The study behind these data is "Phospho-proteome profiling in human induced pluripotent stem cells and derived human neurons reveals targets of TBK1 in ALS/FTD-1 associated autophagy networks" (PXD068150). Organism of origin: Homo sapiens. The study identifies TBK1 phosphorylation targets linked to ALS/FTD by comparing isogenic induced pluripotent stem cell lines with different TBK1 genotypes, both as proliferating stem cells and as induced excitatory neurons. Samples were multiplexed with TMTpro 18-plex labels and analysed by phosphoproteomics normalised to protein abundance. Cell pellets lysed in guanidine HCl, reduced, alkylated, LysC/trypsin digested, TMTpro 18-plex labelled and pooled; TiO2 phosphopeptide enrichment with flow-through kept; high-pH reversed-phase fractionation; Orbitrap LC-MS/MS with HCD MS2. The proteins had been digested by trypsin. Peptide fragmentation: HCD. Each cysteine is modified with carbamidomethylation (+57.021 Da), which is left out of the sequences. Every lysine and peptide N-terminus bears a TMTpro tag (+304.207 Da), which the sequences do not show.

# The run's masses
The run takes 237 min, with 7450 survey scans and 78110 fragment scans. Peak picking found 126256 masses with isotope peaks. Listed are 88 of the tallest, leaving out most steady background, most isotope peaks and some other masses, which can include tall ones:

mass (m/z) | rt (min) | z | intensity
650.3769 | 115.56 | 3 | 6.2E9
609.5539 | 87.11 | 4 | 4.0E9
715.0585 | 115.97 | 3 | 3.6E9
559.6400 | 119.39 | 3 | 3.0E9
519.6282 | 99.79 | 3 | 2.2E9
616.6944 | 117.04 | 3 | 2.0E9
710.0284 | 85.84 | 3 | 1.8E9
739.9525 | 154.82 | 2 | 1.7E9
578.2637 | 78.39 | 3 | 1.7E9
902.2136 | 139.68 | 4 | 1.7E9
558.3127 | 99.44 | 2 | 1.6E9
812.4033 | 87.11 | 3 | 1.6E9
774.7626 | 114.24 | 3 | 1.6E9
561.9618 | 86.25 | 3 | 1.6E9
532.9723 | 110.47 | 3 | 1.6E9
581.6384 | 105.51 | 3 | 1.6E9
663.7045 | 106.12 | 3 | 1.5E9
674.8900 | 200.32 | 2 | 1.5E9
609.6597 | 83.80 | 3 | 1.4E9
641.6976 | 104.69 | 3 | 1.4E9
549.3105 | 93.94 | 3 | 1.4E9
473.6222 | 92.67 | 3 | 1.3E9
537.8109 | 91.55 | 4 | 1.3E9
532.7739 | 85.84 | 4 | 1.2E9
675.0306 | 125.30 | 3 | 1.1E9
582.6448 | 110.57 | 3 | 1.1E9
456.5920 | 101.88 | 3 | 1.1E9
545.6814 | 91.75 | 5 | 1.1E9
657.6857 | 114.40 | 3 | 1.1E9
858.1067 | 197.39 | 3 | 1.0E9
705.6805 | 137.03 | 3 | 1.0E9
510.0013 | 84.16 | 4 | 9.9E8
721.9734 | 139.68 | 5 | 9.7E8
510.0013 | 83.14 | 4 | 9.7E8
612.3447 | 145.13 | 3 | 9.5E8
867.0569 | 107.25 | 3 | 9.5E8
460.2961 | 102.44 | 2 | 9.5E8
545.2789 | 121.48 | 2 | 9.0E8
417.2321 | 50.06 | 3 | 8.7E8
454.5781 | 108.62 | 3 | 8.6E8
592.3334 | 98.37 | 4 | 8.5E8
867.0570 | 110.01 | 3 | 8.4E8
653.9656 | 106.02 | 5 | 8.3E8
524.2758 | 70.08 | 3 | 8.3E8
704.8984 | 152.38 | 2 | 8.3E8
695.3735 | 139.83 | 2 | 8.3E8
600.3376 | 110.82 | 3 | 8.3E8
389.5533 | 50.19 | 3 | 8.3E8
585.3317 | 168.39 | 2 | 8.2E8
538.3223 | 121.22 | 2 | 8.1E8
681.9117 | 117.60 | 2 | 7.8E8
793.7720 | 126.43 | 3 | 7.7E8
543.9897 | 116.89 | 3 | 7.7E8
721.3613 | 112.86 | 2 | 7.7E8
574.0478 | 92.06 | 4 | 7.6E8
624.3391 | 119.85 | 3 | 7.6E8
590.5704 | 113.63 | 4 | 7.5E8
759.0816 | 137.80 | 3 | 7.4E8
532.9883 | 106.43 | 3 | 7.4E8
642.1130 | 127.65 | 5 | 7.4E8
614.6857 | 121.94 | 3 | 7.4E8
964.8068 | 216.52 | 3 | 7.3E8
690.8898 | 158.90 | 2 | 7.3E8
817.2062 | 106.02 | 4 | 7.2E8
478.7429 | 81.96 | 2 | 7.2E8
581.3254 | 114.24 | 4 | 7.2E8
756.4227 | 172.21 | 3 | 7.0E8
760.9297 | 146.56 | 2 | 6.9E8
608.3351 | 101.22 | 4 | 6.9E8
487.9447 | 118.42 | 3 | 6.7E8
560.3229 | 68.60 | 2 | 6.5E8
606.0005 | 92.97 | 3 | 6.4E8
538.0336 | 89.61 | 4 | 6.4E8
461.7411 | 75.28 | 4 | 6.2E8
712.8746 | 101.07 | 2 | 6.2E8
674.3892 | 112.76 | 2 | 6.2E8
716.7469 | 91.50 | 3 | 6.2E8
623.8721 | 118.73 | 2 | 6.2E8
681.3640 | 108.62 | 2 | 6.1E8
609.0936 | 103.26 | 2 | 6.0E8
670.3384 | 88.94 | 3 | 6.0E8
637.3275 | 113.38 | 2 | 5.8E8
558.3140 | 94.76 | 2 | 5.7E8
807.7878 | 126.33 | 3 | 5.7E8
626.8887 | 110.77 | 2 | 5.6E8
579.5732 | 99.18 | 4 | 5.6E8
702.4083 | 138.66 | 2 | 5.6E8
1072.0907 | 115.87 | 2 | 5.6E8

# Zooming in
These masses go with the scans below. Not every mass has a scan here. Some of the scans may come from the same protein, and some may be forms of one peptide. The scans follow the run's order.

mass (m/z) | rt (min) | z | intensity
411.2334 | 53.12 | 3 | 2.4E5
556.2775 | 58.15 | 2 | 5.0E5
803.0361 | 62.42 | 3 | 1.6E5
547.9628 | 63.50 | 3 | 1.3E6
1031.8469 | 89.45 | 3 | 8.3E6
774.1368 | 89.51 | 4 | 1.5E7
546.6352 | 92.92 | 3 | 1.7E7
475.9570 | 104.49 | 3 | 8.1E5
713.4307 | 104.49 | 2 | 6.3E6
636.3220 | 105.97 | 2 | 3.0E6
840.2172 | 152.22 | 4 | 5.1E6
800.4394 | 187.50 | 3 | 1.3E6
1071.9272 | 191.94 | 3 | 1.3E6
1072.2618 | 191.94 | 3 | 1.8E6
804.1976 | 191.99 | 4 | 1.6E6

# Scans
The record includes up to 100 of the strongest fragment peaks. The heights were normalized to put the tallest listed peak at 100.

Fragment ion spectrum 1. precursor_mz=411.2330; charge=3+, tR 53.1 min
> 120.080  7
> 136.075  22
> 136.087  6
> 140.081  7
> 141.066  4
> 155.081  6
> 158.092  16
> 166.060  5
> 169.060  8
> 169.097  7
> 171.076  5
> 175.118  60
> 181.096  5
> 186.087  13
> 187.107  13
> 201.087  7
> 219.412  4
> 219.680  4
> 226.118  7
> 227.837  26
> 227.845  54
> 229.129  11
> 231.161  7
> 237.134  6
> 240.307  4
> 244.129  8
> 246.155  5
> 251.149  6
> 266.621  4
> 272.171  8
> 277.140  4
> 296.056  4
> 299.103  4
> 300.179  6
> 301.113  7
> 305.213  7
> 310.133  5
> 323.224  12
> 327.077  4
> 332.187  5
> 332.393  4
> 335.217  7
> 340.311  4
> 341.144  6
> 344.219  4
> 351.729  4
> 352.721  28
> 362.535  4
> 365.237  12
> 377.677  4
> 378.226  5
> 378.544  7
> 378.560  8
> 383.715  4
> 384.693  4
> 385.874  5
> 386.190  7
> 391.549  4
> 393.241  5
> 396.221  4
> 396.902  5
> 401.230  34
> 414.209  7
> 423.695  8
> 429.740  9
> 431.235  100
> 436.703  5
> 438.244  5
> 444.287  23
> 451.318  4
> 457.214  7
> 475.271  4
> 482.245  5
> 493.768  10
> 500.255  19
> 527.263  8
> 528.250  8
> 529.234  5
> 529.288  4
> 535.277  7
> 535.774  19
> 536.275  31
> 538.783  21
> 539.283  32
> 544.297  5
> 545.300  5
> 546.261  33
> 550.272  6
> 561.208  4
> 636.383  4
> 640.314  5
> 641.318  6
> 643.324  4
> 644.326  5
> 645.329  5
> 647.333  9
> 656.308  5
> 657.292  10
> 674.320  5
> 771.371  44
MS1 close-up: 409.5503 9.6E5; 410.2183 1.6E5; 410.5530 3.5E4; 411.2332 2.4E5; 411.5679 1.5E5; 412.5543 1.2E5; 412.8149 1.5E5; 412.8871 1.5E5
Proposed peptide: RPQDGQAR
Certainty: 99%
Not ruled out: none
Source protein: Monofunctional C1-tetrahydrofolate synthase, mitochondrial (MTHFD1L, Q6UB35)
Peak assignments: 431.235 = y4 | 175.118 = y1 | 771.371 = y7 | 401.230 = b4^2+ | 546.261 = y5 | 158.092 = y1-NH3 | 229.129 = y2-NH3 | 493.768 = b6^2+ | 657.292 = y6-NH3 | 429.740 = b5^2+ | 528.250 = y5-H2O | 414.209 = y4-NH3 | 231.161 = b1^2+ | 386.190 = y7^2+ | 305.213 = intact tag | 301.113 = internal QDG | 341.144 = internal PQD | 674.320 = y6 | 529.234 = y5-NH3 | 656.308 = y6-H2O | 246.155 = y2 | 377.677 = y7-NH3^2+ | 529.288 = b7^2+

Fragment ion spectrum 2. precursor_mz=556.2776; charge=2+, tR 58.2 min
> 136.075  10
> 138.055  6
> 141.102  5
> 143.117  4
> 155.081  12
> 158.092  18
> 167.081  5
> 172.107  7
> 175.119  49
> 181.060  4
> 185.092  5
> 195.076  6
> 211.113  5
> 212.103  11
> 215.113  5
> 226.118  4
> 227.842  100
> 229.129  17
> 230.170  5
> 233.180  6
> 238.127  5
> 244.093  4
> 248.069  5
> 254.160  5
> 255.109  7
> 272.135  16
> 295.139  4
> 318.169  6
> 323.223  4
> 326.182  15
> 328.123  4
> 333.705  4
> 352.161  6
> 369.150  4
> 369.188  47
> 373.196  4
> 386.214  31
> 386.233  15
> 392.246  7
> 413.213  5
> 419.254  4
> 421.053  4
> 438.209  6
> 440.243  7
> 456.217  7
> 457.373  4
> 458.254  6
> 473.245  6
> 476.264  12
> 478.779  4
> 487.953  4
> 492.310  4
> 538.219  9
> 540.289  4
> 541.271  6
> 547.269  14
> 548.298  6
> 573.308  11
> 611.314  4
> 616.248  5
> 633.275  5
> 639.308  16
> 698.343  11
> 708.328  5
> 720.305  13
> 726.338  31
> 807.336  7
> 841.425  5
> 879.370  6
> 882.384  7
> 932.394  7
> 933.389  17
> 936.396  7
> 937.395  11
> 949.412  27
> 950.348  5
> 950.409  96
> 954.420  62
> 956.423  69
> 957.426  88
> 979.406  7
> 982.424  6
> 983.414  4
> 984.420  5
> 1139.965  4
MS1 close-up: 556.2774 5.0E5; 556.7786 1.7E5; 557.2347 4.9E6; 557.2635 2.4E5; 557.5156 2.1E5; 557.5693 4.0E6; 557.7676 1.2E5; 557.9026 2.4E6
Proposed peptide: SSCSPGGR
Certainty: 99%
Not ruled out: none
Source protein: Monofunctional C1-tetrahydrofolate synthase, mitochondrial (MTHFD1L, Q6UB35)
Peak assignments: 175.119 = y1 | 369.188 = y4-NH3 | 726.338 = b4 | 386.214 = y4 | 158.092 = y1-NH3 | 639.308 = b3 | 272.135 = y3-NH3 | 547.269 = precursor-H2O^2+ | 720.305 = y7 | 698.343 = a4 | 212.103 = internal PGG | 456.217 = y5-NH3 | 392.246 = b1 | 473.245 = y5 | 633.275 = y6 | 215.113 = y2-NH3 | 708.328 = b4-H2O | 616.248 = y6-NH3 | 611.314 = a3

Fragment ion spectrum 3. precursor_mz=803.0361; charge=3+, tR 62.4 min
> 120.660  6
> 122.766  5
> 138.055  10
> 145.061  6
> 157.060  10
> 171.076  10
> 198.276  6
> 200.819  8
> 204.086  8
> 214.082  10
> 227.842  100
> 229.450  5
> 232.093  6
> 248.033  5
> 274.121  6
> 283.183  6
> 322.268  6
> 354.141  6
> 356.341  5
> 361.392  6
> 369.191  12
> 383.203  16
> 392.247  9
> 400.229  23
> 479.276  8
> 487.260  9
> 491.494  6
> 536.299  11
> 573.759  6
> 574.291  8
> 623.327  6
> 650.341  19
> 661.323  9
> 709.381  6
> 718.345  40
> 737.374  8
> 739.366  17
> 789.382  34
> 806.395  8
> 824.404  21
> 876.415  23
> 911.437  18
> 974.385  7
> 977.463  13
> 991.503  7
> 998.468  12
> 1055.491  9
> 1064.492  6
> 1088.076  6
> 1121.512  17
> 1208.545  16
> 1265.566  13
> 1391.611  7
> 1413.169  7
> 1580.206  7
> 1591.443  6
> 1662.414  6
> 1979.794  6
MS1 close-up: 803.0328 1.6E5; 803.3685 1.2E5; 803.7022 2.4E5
Proposed peptide: SSGNSSSSGSGSGSTSAGSSSPGAR
Certainty: 99%
Not ruled out: none
Source protein: Aspartyl/asparaginyl beta-hydroxylase (ASPH, Q12797)
Peak assignments: 718.345 = y8 | 789.382 = y9 | 400.229 = y4 | 876.415 = y10 | 824.404 = b6 | 650.341 = b4 | 911.437 = b7 | 1121.512 = y13 | 1208.545 = y14 | 383.203 = y4-NH3 | 1265.566 = y15 | 977.463 = y11 | 998.468 = b8 | 536.299 = b3 | 214.082 = internal SSG-H2O | 487.260 = y5 | 392.247 = b1 | 661.323 = y7 | 1055.491 = b9 | 737.374 = b5 | 479.276 = b2 | 806.395 = b6-H2O | 574.291 = y6 | 1391.611 = y17-H2O | 1064.492 = y12 | 709.381 = a5 | 145.061 = internal SG | 232.093 = internal SSG

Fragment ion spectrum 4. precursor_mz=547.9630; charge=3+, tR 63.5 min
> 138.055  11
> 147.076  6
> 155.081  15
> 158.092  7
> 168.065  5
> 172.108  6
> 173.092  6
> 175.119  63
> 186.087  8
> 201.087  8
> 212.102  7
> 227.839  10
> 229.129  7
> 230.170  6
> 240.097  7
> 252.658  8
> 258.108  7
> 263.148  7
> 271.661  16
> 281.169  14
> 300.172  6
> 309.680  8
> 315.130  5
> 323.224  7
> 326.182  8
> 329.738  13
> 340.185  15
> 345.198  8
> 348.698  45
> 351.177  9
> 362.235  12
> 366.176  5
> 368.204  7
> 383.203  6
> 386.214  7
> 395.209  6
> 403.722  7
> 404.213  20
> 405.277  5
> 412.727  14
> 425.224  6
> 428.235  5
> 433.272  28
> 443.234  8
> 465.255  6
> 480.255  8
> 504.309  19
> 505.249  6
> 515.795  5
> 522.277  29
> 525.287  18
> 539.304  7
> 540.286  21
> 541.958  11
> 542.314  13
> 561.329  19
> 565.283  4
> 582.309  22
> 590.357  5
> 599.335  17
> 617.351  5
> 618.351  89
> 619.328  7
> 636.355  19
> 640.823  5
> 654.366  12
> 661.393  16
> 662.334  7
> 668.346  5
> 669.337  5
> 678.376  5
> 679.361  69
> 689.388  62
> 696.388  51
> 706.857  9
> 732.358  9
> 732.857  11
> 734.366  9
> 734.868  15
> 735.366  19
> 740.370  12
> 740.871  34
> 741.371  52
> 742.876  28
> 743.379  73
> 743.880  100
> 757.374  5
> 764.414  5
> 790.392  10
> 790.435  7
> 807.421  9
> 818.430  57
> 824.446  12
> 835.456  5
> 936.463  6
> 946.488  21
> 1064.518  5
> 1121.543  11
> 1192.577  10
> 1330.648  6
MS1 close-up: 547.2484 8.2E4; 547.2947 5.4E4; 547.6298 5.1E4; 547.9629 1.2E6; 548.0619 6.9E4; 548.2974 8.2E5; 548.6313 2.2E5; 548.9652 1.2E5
Proposed peptide: GAAGGAEQPGPGGRR
Certainty: 99%
Not ruled out: none
Source protein: Ethanolamine-phosphate cytidylyltransferase (PCYT2, Q99447)
Peak assignments: 618.351 = b5 | 679.361 = y7-NH3 | 175.119 = y1 | 689.388 = b6 | 818.430 = b7 | 696.388 = y7 | 348.698 = y7^2+ | 522.277 = internal PGPGGR | 433.272 = b2 | 582.309 = y6-NH3 | 946.488 = b8 | 404.213 = y8-NH3^2+ | 504.309 = b3 | 561.329 = b4 | 525.287 = y5-NH3 | 599.335 = y6 | 661.393 = a6 | 271.661 = y5^2+ | 340.185 = y7-NH3^2+ | 155.081 = internal PG | 412.727 = y8^2+ | 542.314 = y5 | 362.235 = b1 | 824.446 = y8 | 1121.543 = y12-NH3 | 541.958 = precursor-H2O^3+ | 1192.577 = y13-NH3 | 807.421 = y8-NH3 | 186.087 = internal AGG | 201.087 = internal AE | 263.148 = y5-NH3^2+ | 790.435 = a7 | 258.108 = internal EQ | 158.092 = y1-NH3 | 368.204 = internal PGGR | 212.102 = internal GPG | 240.097 = internal EQ-H2O | 936.463 = y9-NH3 | 173.092 = internal AE-CO | 300.172 = y6^2+ | 428.235 = y4-NH3 | 405.277 = a2 | 1064.518 = y11-NH3 | 315.130 = internal GGAE | 366.176 = internal PGPGG | 640.823 = y14^2+ | 590.357 = a5

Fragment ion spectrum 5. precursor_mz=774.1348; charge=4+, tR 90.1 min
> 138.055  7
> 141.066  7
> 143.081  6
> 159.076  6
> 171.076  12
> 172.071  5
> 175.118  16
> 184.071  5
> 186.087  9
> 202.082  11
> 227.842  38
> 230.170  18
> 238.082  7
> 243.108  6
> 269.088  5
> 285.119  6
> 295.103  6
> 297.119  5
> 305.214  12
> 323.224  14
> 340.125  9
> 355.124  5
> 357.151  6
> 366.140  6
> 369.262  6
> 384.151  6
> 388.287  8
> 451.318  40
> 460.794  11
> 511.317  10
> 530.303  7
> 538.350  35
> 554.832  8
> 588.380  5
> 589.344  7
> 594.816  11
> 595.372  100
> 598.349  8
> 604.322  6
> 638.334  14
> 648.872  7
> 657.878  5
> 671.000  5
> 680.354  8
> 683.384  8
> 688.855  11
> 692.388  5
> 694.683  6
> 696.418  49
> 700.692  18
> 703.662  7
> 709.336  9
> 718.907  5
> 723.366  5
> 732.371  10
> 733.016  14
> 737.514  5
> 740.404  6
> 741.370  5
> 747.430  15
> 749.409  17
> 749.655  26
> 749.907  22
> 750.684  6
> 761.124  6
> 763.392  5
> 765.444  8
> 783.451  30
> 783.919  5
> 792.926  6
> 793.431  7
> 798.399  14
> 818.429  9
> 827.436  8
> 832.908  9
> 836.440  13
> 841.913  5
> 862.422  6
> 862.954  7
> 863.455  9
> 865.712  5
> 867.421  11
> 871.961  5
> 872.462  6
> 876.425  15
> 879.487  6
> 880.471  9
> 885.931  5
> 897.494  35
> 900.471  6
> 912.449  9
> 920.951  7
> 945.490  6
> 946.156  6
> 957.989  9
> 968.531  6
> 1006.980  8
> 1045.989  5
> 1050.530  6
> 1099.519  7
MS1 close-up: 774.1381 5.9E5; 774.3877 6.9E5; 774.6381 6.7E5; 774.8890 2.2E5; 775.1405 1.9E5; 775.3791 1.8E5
Proposed peptide: KNS(+79.97)TSSTSNSSAGNNANSTGSK
Certainty: 90%
Not ruled out: KNST(+79.97)SSTSNSSAGNNANSTGSK [5%]
The fragments leave the site open.
Source protein: LIM domain-binding protein 2 (LDB2, O43679)
Peak assignments (top candidate): 595.372 = y3 | 696.418 = y4 | 451.318 = y1 | 538.350 = y2 | 897.494 = y6 | 783.451 = y5 | 749.907 = b9-H3PO4^2+ iso1 | 749.409 = b9-H3PO4^2+ | 876.425 = b11-H2O^2+ | 638.334 = b6-H2O^2+ | 798.399 = b9^2+ | 836.440 = b11-H3PO4^2+ | 305.214 = intact tag | 460.794 = b3-H3PO4^2+ | 202.082 = internal SN | 594.816 = b5-H2O^2+ | 688.855 = b7-H2O^2+ | 511.317 = b4-H3PO4^2+ | 732.371 = b8-H2O^2+ | 186.087 = internal NA | 832.908 = b10-H2O^2+ | 880.471 = y6-NH3 | 554.832 = b5-H3PO4^2+ | 598.349 = b6-H3PO4^2+ | 765.444 = y5-H2O | 793.431 = b10-H3PO4^2+ iso1 | 920.951 = b12^2+ | 648.872 = b7-H3PO4^2+ | 141.066 = internal SA-H2O | 792.926 = b10-H3PO4^2+ | 872.462 = b12-H3PO4^2+ iso1 | 879.487 = y6-H2O | 900.471 = b13-H3PO4^2+ | 968.531 = y7 | 243.108 = internal AGN | 357.151 = internal AGNN | 159.076 = internal SA | 369.262 = b1^2+ | 184.071 = internal SN-H2O | 692.388 = b8-H3PO4^2+ | 871.961 = b12-H3PO4^2+ | 841.913 = b10^2+ | 172.071 = internal GN | 741.370 = b8^2+ | 737.514 = b1

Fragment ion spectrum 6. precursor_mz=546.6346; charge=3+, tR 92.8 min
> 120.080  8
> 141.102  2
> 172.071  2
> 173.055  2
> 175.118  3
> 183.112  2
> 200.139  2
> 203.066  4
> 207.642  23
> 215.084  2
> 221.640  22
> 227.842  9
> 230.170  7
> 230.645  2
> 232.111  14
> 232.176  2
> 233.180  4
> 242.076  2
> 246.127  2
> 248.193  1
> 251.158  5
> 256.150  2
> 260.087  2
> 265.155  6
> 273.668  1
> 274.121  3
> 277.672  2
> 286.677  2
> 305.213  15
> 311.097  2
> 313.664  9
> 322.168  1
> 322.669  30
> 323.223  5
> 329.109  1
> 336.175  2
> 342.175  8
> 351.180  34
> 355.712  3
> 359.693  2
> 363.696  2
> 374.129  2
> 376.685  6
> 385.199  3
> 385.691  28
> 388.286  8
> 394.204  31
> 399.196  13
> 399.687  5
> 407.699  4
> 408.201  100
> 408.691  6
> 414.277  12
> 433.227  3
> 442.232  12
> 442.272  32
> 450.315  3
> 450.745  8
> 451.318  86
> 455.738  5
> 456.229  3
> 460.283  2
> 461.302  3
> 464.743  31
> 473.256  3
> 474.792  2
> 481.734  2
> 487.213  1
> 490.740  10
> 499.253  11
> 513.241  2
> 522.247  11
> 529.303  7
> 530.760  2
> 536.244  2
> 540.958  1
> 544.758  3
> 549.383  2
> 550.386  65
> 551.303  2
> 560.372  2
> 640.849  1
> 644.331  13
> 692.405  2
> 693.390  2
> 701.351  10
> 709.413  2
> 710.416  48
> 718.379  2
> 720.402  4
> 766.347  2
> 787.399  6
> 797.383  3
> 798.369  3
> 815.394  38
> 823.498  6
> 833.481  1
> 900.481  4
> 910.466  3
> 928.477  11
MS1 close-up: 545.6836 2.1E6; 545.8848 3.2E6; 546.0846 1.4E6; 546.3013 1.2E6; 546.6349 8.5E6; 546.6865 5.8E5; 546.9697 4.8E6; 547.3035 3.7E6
Proposed peptide: HSDGNLCVK
Certainty: 99%
Not ruled out: none
Source protein: Signal recognition particle 9 kDa protein (SRP9, P49458)
Peak assignments: 408.201 = b5^2+ | 451.318 = y1 | 550.386 = y2 | 710.416 = y3 | 815.394 = b5 | 351.180 = b4^2+ | 442.272 = b1 | 464.743 = b6^2+ | 322.669 = b3^2+ | 221.640 = b1^2+ | 305.213 = intact tag | 399.196 = b5-H2O^2+ | 644.331 = b3 | 414.277 = a1 | 928.477 = b6 | 701.351 = b4 | 313.664 = b3-H2O^2+ | 342.175 = b4-H2O^2+ | 529.303 = b2 | 823.498 = y4 | 265.155 = b2^2+ | 787.399 = a5 | 399.687 = b5-NH3^2+ | 455.738 = b6-H2O^2+ | 900.481 = a6 | 203.066 = internal SD | 456.229 = b6-NH3^2+ | 355.712 = y3^2+ | 544.758 = b7^2+ | 910.466 = b6-H2O | 274.121 = internal LC | 797.383 = b5-H2O | 798.369 = b5-NH3 | 536.244 = b7-NH3^2+ | 242.076 = internal SDG-H2O | 692.405 = y3-H2O | 374.129 = internal SDGN | 246.127 = internal LC-CO | 260.087 = internal SDG | 173.055 = internal DG | 693.390 = y3-NH3 | 256.150 = b2-H2O^2+ | 172.071 = internal GN | 540.958 = precursor-NH3^3+

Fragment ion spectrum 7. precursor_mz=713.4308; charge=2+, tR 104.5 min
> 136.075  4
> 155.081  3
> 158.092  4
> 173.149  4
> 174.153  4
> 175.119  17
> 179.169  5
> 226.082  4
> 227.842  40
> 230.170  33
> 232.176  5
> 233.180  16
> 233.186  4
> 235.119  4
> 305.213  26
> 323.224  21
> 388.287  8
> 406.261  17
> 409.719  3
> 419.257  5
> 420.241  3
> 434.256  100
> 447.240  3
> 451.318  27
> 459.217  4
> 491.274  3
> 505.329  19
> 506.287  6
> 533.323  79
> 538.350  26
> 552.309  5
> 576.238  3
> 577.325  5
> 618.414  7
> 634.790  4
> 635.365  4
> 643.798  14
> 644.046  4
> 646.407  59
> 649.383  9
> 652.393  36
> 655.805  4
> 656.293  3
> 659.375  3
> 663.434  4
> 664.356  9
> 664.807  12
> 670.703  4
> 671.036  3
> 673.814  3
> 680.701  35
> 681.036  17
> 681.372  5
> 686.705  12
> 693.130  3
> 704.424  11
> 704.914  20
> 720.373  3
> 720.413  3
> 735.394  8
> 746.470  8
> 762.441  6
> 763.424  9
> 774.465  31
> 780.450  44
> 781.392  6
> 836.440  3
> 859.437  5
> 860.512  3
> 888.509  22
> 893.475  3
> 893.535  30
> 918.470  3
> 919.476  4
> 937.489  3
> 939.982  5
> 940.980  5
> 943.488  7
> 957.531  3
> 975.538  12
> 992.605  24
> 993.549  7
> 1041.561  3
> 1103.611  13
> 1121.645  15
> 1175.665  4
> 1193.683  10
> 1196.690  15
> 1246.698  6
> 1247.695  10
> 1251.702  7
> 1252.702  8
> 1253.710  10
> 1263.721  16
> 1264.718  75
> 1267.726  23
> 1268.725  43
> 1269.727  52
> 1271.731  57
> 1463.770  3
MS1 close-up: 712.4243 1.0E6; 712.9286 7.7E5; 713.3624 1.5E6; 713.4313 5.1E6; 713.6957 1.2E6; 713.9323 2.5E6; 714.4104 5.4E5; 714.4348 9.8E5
Proposed peptide: EVIQNSK
Certainty: 99%
Not ruled out: none
Source protein: Monofunctional C1-tetrahydrofolate synthase, mitochondrial (MTHFD1L, Q6UB35)
Peak assignments: 434.256 = b1 | 533.323 = b2 | 646.407 = b3 | 780.450 = y4 | 652.393 = y3 | 774.465 = b4 | 893.535 = y5 | 451.318 = y1 | 305.213 = intact tag | 538.350 = y2 | 992.605 = y6 | 888.509 = b5 | 704.914 = precursor-NH3^2+ | 505.329 = a2 | 406.261 = a1 | 975.538 = b6 | 704.424 = precursor-H2O^2+ | 763.424 = y4-NH3 | 746.470 = a4 | 618.414 = a3 | 762.441 = y4-H2O | 635.365 = y3-NH3 | 957.531 = b6-H2O | 860.512 = a5

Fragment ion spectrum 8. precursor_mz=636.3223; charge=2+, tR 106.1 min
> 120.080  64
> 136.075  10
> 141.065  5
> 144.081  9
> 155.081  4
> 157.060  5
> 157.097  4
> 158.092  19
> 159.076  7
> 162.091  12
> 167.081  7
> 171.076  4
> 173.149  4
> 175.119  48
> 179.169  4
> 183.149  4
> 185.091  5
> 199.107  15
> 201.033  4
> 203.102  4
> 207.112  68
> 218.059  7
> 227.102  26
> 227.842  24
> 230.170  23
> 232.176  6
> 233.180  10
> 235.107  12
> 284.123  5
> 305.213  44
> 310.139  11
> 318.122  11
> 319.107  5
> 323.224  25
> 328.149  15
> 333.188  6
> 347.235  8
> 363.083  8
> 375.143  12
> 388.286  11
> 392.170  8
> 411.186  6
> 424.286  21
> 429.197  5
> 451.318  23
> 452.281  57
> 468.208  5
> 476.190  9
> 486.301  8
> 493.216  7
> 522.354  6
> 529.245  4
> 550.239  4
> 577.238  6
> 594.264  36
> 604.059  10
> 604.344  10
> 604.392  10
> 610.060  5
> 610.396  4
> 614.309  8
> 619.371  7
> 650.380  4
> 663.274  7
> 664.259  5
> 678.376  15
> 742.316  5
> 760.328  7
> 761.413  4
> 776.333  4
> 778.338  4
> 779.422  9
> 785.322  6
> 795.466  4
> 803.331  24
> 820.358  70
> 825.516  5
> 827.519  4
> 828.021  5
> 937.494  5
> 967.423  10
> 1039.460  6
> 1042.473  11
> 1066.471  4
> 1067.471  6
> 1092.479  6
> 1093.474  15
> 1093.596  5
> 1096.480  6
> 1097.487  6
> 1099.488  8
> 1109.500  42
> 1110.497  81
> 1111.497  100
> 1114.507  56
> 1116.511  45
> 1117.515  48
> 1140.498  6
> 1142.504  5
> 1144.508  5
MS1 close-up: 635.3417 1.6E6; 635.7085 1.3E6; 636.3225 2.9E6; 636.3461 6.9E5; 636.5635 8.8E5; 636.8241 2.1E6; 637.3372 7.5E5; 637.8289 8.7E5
Proposed peptide: FPETTGCR
Certainty: 99%
Not ruled out: none
Source protein: Aspartyl/asparaginyl beta-hydroxylase (ASPH, Q12797)
Peak assignments: 820.358 = y7 | 120.080 = immonium F | 452.281 = b1 | 175.119 = y1 | 305.213 = intact tag | 594.264 = y5 | 803.331 = y7-NH3 | 424.286 = a1 | 158.092 = y1-NH3 | 678.376 = b3 | 328.149 = internal PET | 375.143 = y3-NH3 | 310.139 = internal PET-H2O | 318.122 = y2-NH3 | 476.190 = y4-NH3 | 779.422 = b4 | 392.170 = y3 | 493.216 = y4 | 577.238 = y5-NH3 | 429.197 = internal PETT | 937.494 = b6 | 319.107 = internal TGC | 761.413 = b4-H2O | 650.380 = a3

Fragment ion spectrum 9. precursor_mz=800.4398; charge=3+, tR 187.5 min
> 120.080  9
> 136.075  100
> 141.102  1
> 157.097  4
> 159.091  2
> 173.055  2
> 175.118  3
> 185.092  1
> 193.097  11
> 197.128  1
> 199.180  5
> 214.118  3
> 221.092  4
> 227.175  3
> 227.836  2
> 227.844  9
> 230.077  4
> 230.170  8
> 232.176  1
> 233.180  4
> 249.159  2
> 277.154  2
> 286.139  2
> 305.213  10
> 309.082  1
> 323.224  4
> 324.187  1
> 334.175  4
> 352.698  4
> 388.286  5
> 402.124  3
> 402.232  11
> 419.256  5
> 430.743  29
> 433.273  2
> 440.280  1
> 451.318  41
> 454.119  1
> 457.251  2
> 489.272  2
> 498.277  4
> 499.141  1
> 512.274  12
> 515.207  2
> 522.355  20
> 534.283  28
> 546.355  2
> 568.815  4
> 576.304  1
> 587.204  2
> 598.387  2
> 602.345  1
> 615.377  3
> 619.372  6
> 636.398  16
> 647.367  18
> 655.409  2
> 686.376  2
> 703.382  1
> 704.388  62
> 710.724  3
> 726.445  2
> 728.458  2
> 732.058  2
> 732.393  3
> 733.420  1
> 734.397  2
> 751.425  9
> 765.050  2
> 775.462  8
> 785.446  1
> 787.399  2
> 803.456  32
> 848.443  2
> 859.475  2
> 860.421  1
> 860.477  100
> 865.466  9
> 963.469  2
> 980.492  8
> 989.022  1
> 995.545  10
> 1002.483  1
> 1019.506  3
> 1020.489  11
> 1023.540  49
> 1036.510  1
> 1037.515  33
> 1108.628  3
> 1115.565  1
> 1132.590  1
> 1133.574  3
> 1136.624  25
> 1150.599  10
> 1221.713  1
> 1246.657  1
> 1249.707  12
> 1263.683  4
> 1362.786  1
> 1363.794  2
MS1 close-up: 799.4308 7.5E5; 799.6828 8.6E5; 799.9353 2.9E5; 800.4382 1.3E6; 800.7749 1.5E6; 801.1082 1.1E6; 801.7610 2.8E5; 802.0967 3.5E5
Proposed peptide: NDLGVGYLLIGDNDNAK
Certainty: 99%
Not ruled out: none
Source protein: Aspartyl/asparaginyl beta-hydroxylase (ASPH, Q12797)
Peak assignments: 860.477 = b6 | 136.075 = immonium Y | 704.388 = b4 | 1023.540 = b7 | 451.318 = y1 | 1037.515 = y7 | 803.456 = b5 | 534.283 = b2 | 1136.624 = b8 | 522.355 = y2 | 647.367 = b3 | 636.398 = y3 | 1249.707 = b9 | 1020.489 = y7-NH3 | 193.097 = internal GY-CO | 305.213 = intact tag | 1150.599 = y8 | 995.545 = a7 | 865.466 = y5 | 751.425 = y4 | 980.492 = y6 | 775.462 = a5 | 619.372 = a3 | 199.180 = internal LL-CO | 419.256 = b1 | 221.092 = internal GY | 230.077 = internal DN | 1263.683 = y9 | 334.175 = internal GYL | 157.097 = internal GV | 1019.506 = y7-H2O | 227.175 = internal LL | 214.118 = internal GVG | 1108.628 = a8 | 402.124 = internal GDND | 1133.574 = y8-NH3 | 249.159 = internal YL-CO | 686.376 = b4-H2O | 277.154 = internal YL | 963.469 = y6-NH3 | 734.397 = y4-NH3 | 173.055 = internal GD | 848.443 = y5-NH3 | 286.139 = internal DLG | 733.420 = y4-H2O | 1362.786 = b10 | 785.446 = b5-H2O | 1246.657 = y9-NH3 | 1221.713 = a9 | 1132.590 = y8-H2O

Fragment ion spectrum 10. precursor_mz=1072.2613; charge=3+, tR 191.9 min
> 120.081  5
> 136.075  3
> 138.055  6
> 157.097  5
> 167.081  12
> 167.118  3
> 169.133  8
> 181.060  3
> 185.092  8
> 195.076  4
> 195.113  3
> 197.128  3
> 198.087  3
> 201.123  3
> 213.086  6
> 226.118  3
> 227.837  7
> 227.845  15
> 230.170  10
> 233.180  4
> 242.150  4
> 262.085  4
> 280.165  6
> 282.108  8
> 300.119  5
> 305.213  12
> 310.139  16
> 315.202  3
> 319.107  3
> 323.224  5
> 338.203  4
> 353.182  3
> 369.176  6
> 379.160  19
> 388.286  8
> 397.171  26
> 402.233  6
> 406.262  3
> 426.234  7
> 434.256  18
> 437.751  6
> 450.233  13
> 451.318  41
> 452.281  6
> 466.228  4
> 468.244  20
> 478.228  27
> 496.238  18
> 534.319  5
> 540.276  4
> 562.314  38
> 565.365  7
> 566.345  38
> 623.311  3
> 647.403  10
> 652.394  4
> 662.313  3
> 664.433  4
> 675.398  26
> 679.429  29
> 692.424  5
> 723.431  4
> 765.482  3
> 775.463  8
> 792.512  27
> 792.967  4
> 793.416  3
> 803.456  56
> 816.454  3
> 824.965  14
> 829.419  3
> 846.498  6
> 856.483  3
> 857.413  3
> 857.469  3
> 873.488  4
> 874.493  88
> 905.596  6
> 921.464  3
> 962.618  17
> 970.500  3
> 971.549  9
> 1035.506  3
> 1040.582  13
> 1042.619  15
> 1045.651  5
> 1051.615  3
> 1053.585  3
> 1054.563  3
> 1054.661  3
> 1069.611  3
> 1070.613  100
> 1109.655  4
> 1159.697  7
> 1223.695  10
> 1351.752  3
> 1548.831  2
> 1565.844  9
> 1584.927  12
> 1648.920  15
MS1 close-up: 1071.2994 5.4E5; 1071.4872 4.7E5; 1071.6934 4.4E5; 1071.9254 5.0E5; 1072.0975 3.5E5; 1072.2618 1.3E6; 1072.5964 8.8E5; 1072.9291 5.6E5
Proposed peptide: EQLQAPVPPDSVPSLQNM(+15.99)GLLLDK as its M+1 isotope
Certainty: 99%
Not ruled out: none
Source protein: Pre-B-cell leukemia transcription factor-interacting protein 1 (PBXIP1, Q96AQ6)
Peak assignments: 1070.613 = b7 | 874.493 = b5 | 803.456 = b4 | 451.318 = y1 | 562.314 = b2 | 566.345 = y2 | 679.429 = y3 | 792.512 = y4 | 397.171 = internal PPDS | 675.398 = b3 | 434.256 = b1 | 496.238 = internal PPDSV | 962.618 = y6 | 310.139 = internal PPD | 1042.619 = a7 | 1648.920 = y12 | 824.965 = y12^2+ | 167.081 = internal PS-H2O | 305.213 = intact tag | 1584.927 = y12-CH4SO | 1223.695 = y8 | 647.403 = a3 | 971.549 = b6 | 1565.844 = b12 | 169.133 = internal PV-CO | 282.108 = internal PDS-H2O | 775.463 = a4 | 185.092 = internal PS | 426.234 = internal PSLQ | 1159.697 = y8-CH4SO | 905.596 = y5 | 846.498 = a5 | 213.086 = internal PD | 1045.651 = y7-CH4SO | 300.119 = internal PDS | 534.319 = a2 | 157.097 = internal PS-CO | 792.967 = y12-CH4SO^2+ | 262.085 = internal NM(+15.99) | 1109.655 = y7 | 540.276 = internal PSLQN | 242.150 = internal QL | 195.113 = internal PP | 167.118 = internal PP-CO | 857.469 = b5-NH3 | 197.128 = internal PV | 1053.585 = b7-NH3 | 816.454 = y12-NH3^2+ | 319.107 = internal NM(+15.99)G | 406.262 = a1 | 1351.752 = y9 | 856.483 = b5-H2O | 201.123 = internal SL | 1548.831 = b12-NH3

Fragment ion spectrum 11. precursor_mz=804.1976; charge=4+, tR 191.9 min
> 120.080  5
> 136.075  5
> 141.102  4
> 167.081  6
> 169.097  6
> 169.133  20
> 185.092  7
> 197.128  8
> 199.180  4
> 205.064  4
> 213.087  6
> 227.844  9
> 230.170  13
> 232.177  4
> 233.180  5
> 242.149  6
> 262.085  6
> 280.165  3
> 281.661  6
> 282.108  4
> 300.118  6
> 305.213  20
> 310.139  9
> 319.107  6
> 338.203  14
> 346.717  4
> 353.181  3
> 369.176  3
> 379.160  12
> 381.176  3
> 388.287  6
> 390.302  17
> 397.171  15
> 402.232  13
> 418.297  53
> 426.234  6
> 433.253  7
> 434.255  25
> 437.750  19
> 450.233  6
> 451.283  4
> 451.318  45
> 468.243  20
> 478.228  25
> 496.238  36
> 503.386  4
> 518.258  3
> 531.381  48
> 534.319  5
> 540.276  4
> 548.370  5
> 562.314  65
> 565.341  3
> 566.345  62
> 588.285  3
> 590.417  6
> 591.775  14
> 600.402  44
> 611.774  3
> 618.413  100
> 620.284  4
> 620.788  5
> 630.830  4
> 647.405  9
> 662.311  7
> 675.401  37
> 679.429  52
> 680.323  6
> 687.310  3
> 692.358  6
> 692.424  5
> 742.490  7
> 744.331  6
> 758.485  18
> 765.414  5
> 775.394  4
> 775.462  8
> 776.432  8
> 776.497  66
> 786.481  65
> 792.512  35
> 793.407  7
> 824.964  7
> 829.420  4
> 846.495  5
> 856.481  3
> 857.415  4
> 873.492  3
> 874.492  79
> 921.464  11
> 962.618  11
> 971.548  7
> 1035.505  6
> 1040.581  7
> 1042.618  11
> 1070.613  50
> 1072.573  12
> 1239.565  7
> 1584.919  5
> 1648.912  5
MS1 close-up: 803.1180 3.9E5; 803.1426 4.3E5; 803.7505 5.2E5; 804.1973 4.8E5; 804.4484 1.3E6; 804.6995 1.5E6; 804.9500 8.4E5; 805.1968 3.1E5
Proposed peptide: EQLQAPVPPDSVPSLQNM(+15.99)GLLLDK
Certainty: 99%
Not ruled out: none
Source protein: Pre-B-cell leukemia transcription factor-interacting protein 1 (PBXIP1, Q96AQ6)
Peak assignments: 874.492 = b5 | 562.314 = b2 | 566.345 = y2 | 679.429 = y3 | 1070.613 = b7 | 451.318 = y1 | 675.401 = b3 | 496.238 = internal PPDSV | 792.512 = y4 | 434.255 = b1 | 305.213 = intact tag | 397.171 = internal PPDS | 1072.573 = y17^2+ | 1042.618 = a7 | 962.618 = y6 | 310.139 = internal PPD | 647.405 = a3 | 776.432 = y11^2+ | 824.964 = y12^2+ | 1040.581 = y17-CH4SO^2+ | 971.548 = b6 | 426.234 = internal PSLQ | 300.118 = internal PDS | 319.107 = internal NM(+15.99)G | 846.495 = a5 | 534.319 = a2 | 1584.919 = y12-CH4SO | 1648.912 = y12 | 282.108 = internal PDS-H2O | 540.276 = internal PSLQN | 687.310 = internal PSLQNM(+15.99) | 856.481 = b5-H2O

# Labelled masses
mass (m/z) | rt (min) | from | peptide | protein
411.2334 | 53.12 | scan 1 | RPQDGQAR | MTHFD1L
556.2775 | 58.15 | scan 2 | SSCSPGGR | MTHFD1L
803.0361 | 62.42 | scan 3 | SSGNSSSSGSGSGSTSAGSSSPGAR | ASPH
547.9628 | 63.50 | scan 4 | GAAGGAEQPGPGGRR | PCYT2
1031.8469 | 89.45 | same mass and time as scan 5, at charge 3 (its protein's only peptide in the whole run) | KNS(+79.97)TSSTSNSSAGNNANSTGSK (site uncertain) | LDB2 (rests on one peptide)
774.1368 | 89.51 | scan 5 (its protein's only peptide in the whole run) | KNS(+79.97)TSSTSNSSAGNNANSTGSK (site uncertain) | LDB2 (rests on one peptide)
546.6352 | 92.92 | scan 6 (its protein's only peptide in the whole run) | HSDGNLCVK | SRP9 (rests on one peptide)
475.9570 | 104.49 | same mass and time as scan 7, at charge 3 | EVIQNSK | MTHFD1L
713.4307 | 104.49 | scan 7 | EVIQNSK | MTHFD1L
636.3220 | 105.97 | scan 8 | FPETTGCR | ASPH
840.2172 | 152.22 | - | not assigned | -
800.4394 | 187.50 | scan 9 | NDLGVGYLLIGDNDNAK | ASPH
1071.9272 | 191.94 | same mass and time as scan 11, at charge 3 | EQLQAPVPPDSVPSLQNM(+15.99)GLLLDK | PBXIP1
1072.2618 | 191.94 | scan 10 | EQLQAPVPPDSVPSLQNM(+15.99)GLLLDK as its M+1 isotope | PBXIP1
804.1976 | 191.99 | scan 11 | EQLQAPVPPDSVPSLQNM(+15.99)GLLLDK | PBXIP1

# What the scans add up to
- Scans 1, 2 and 7: 3 peptides of Monofunctional C1-tetrahydrofolate synthase, mitochondrial (MTHFD1L, Q6UB35). These scans cover residues 51-66 and 77-83 of its 978 residues.
- Scans 3, 8 and 9: 3 peptides of Aspartyl/asparaginyl beta-hydroxylase (ASPH, Q12797). These scans cover residues 9-33, 458-474 and 654-661 of its 758 residues.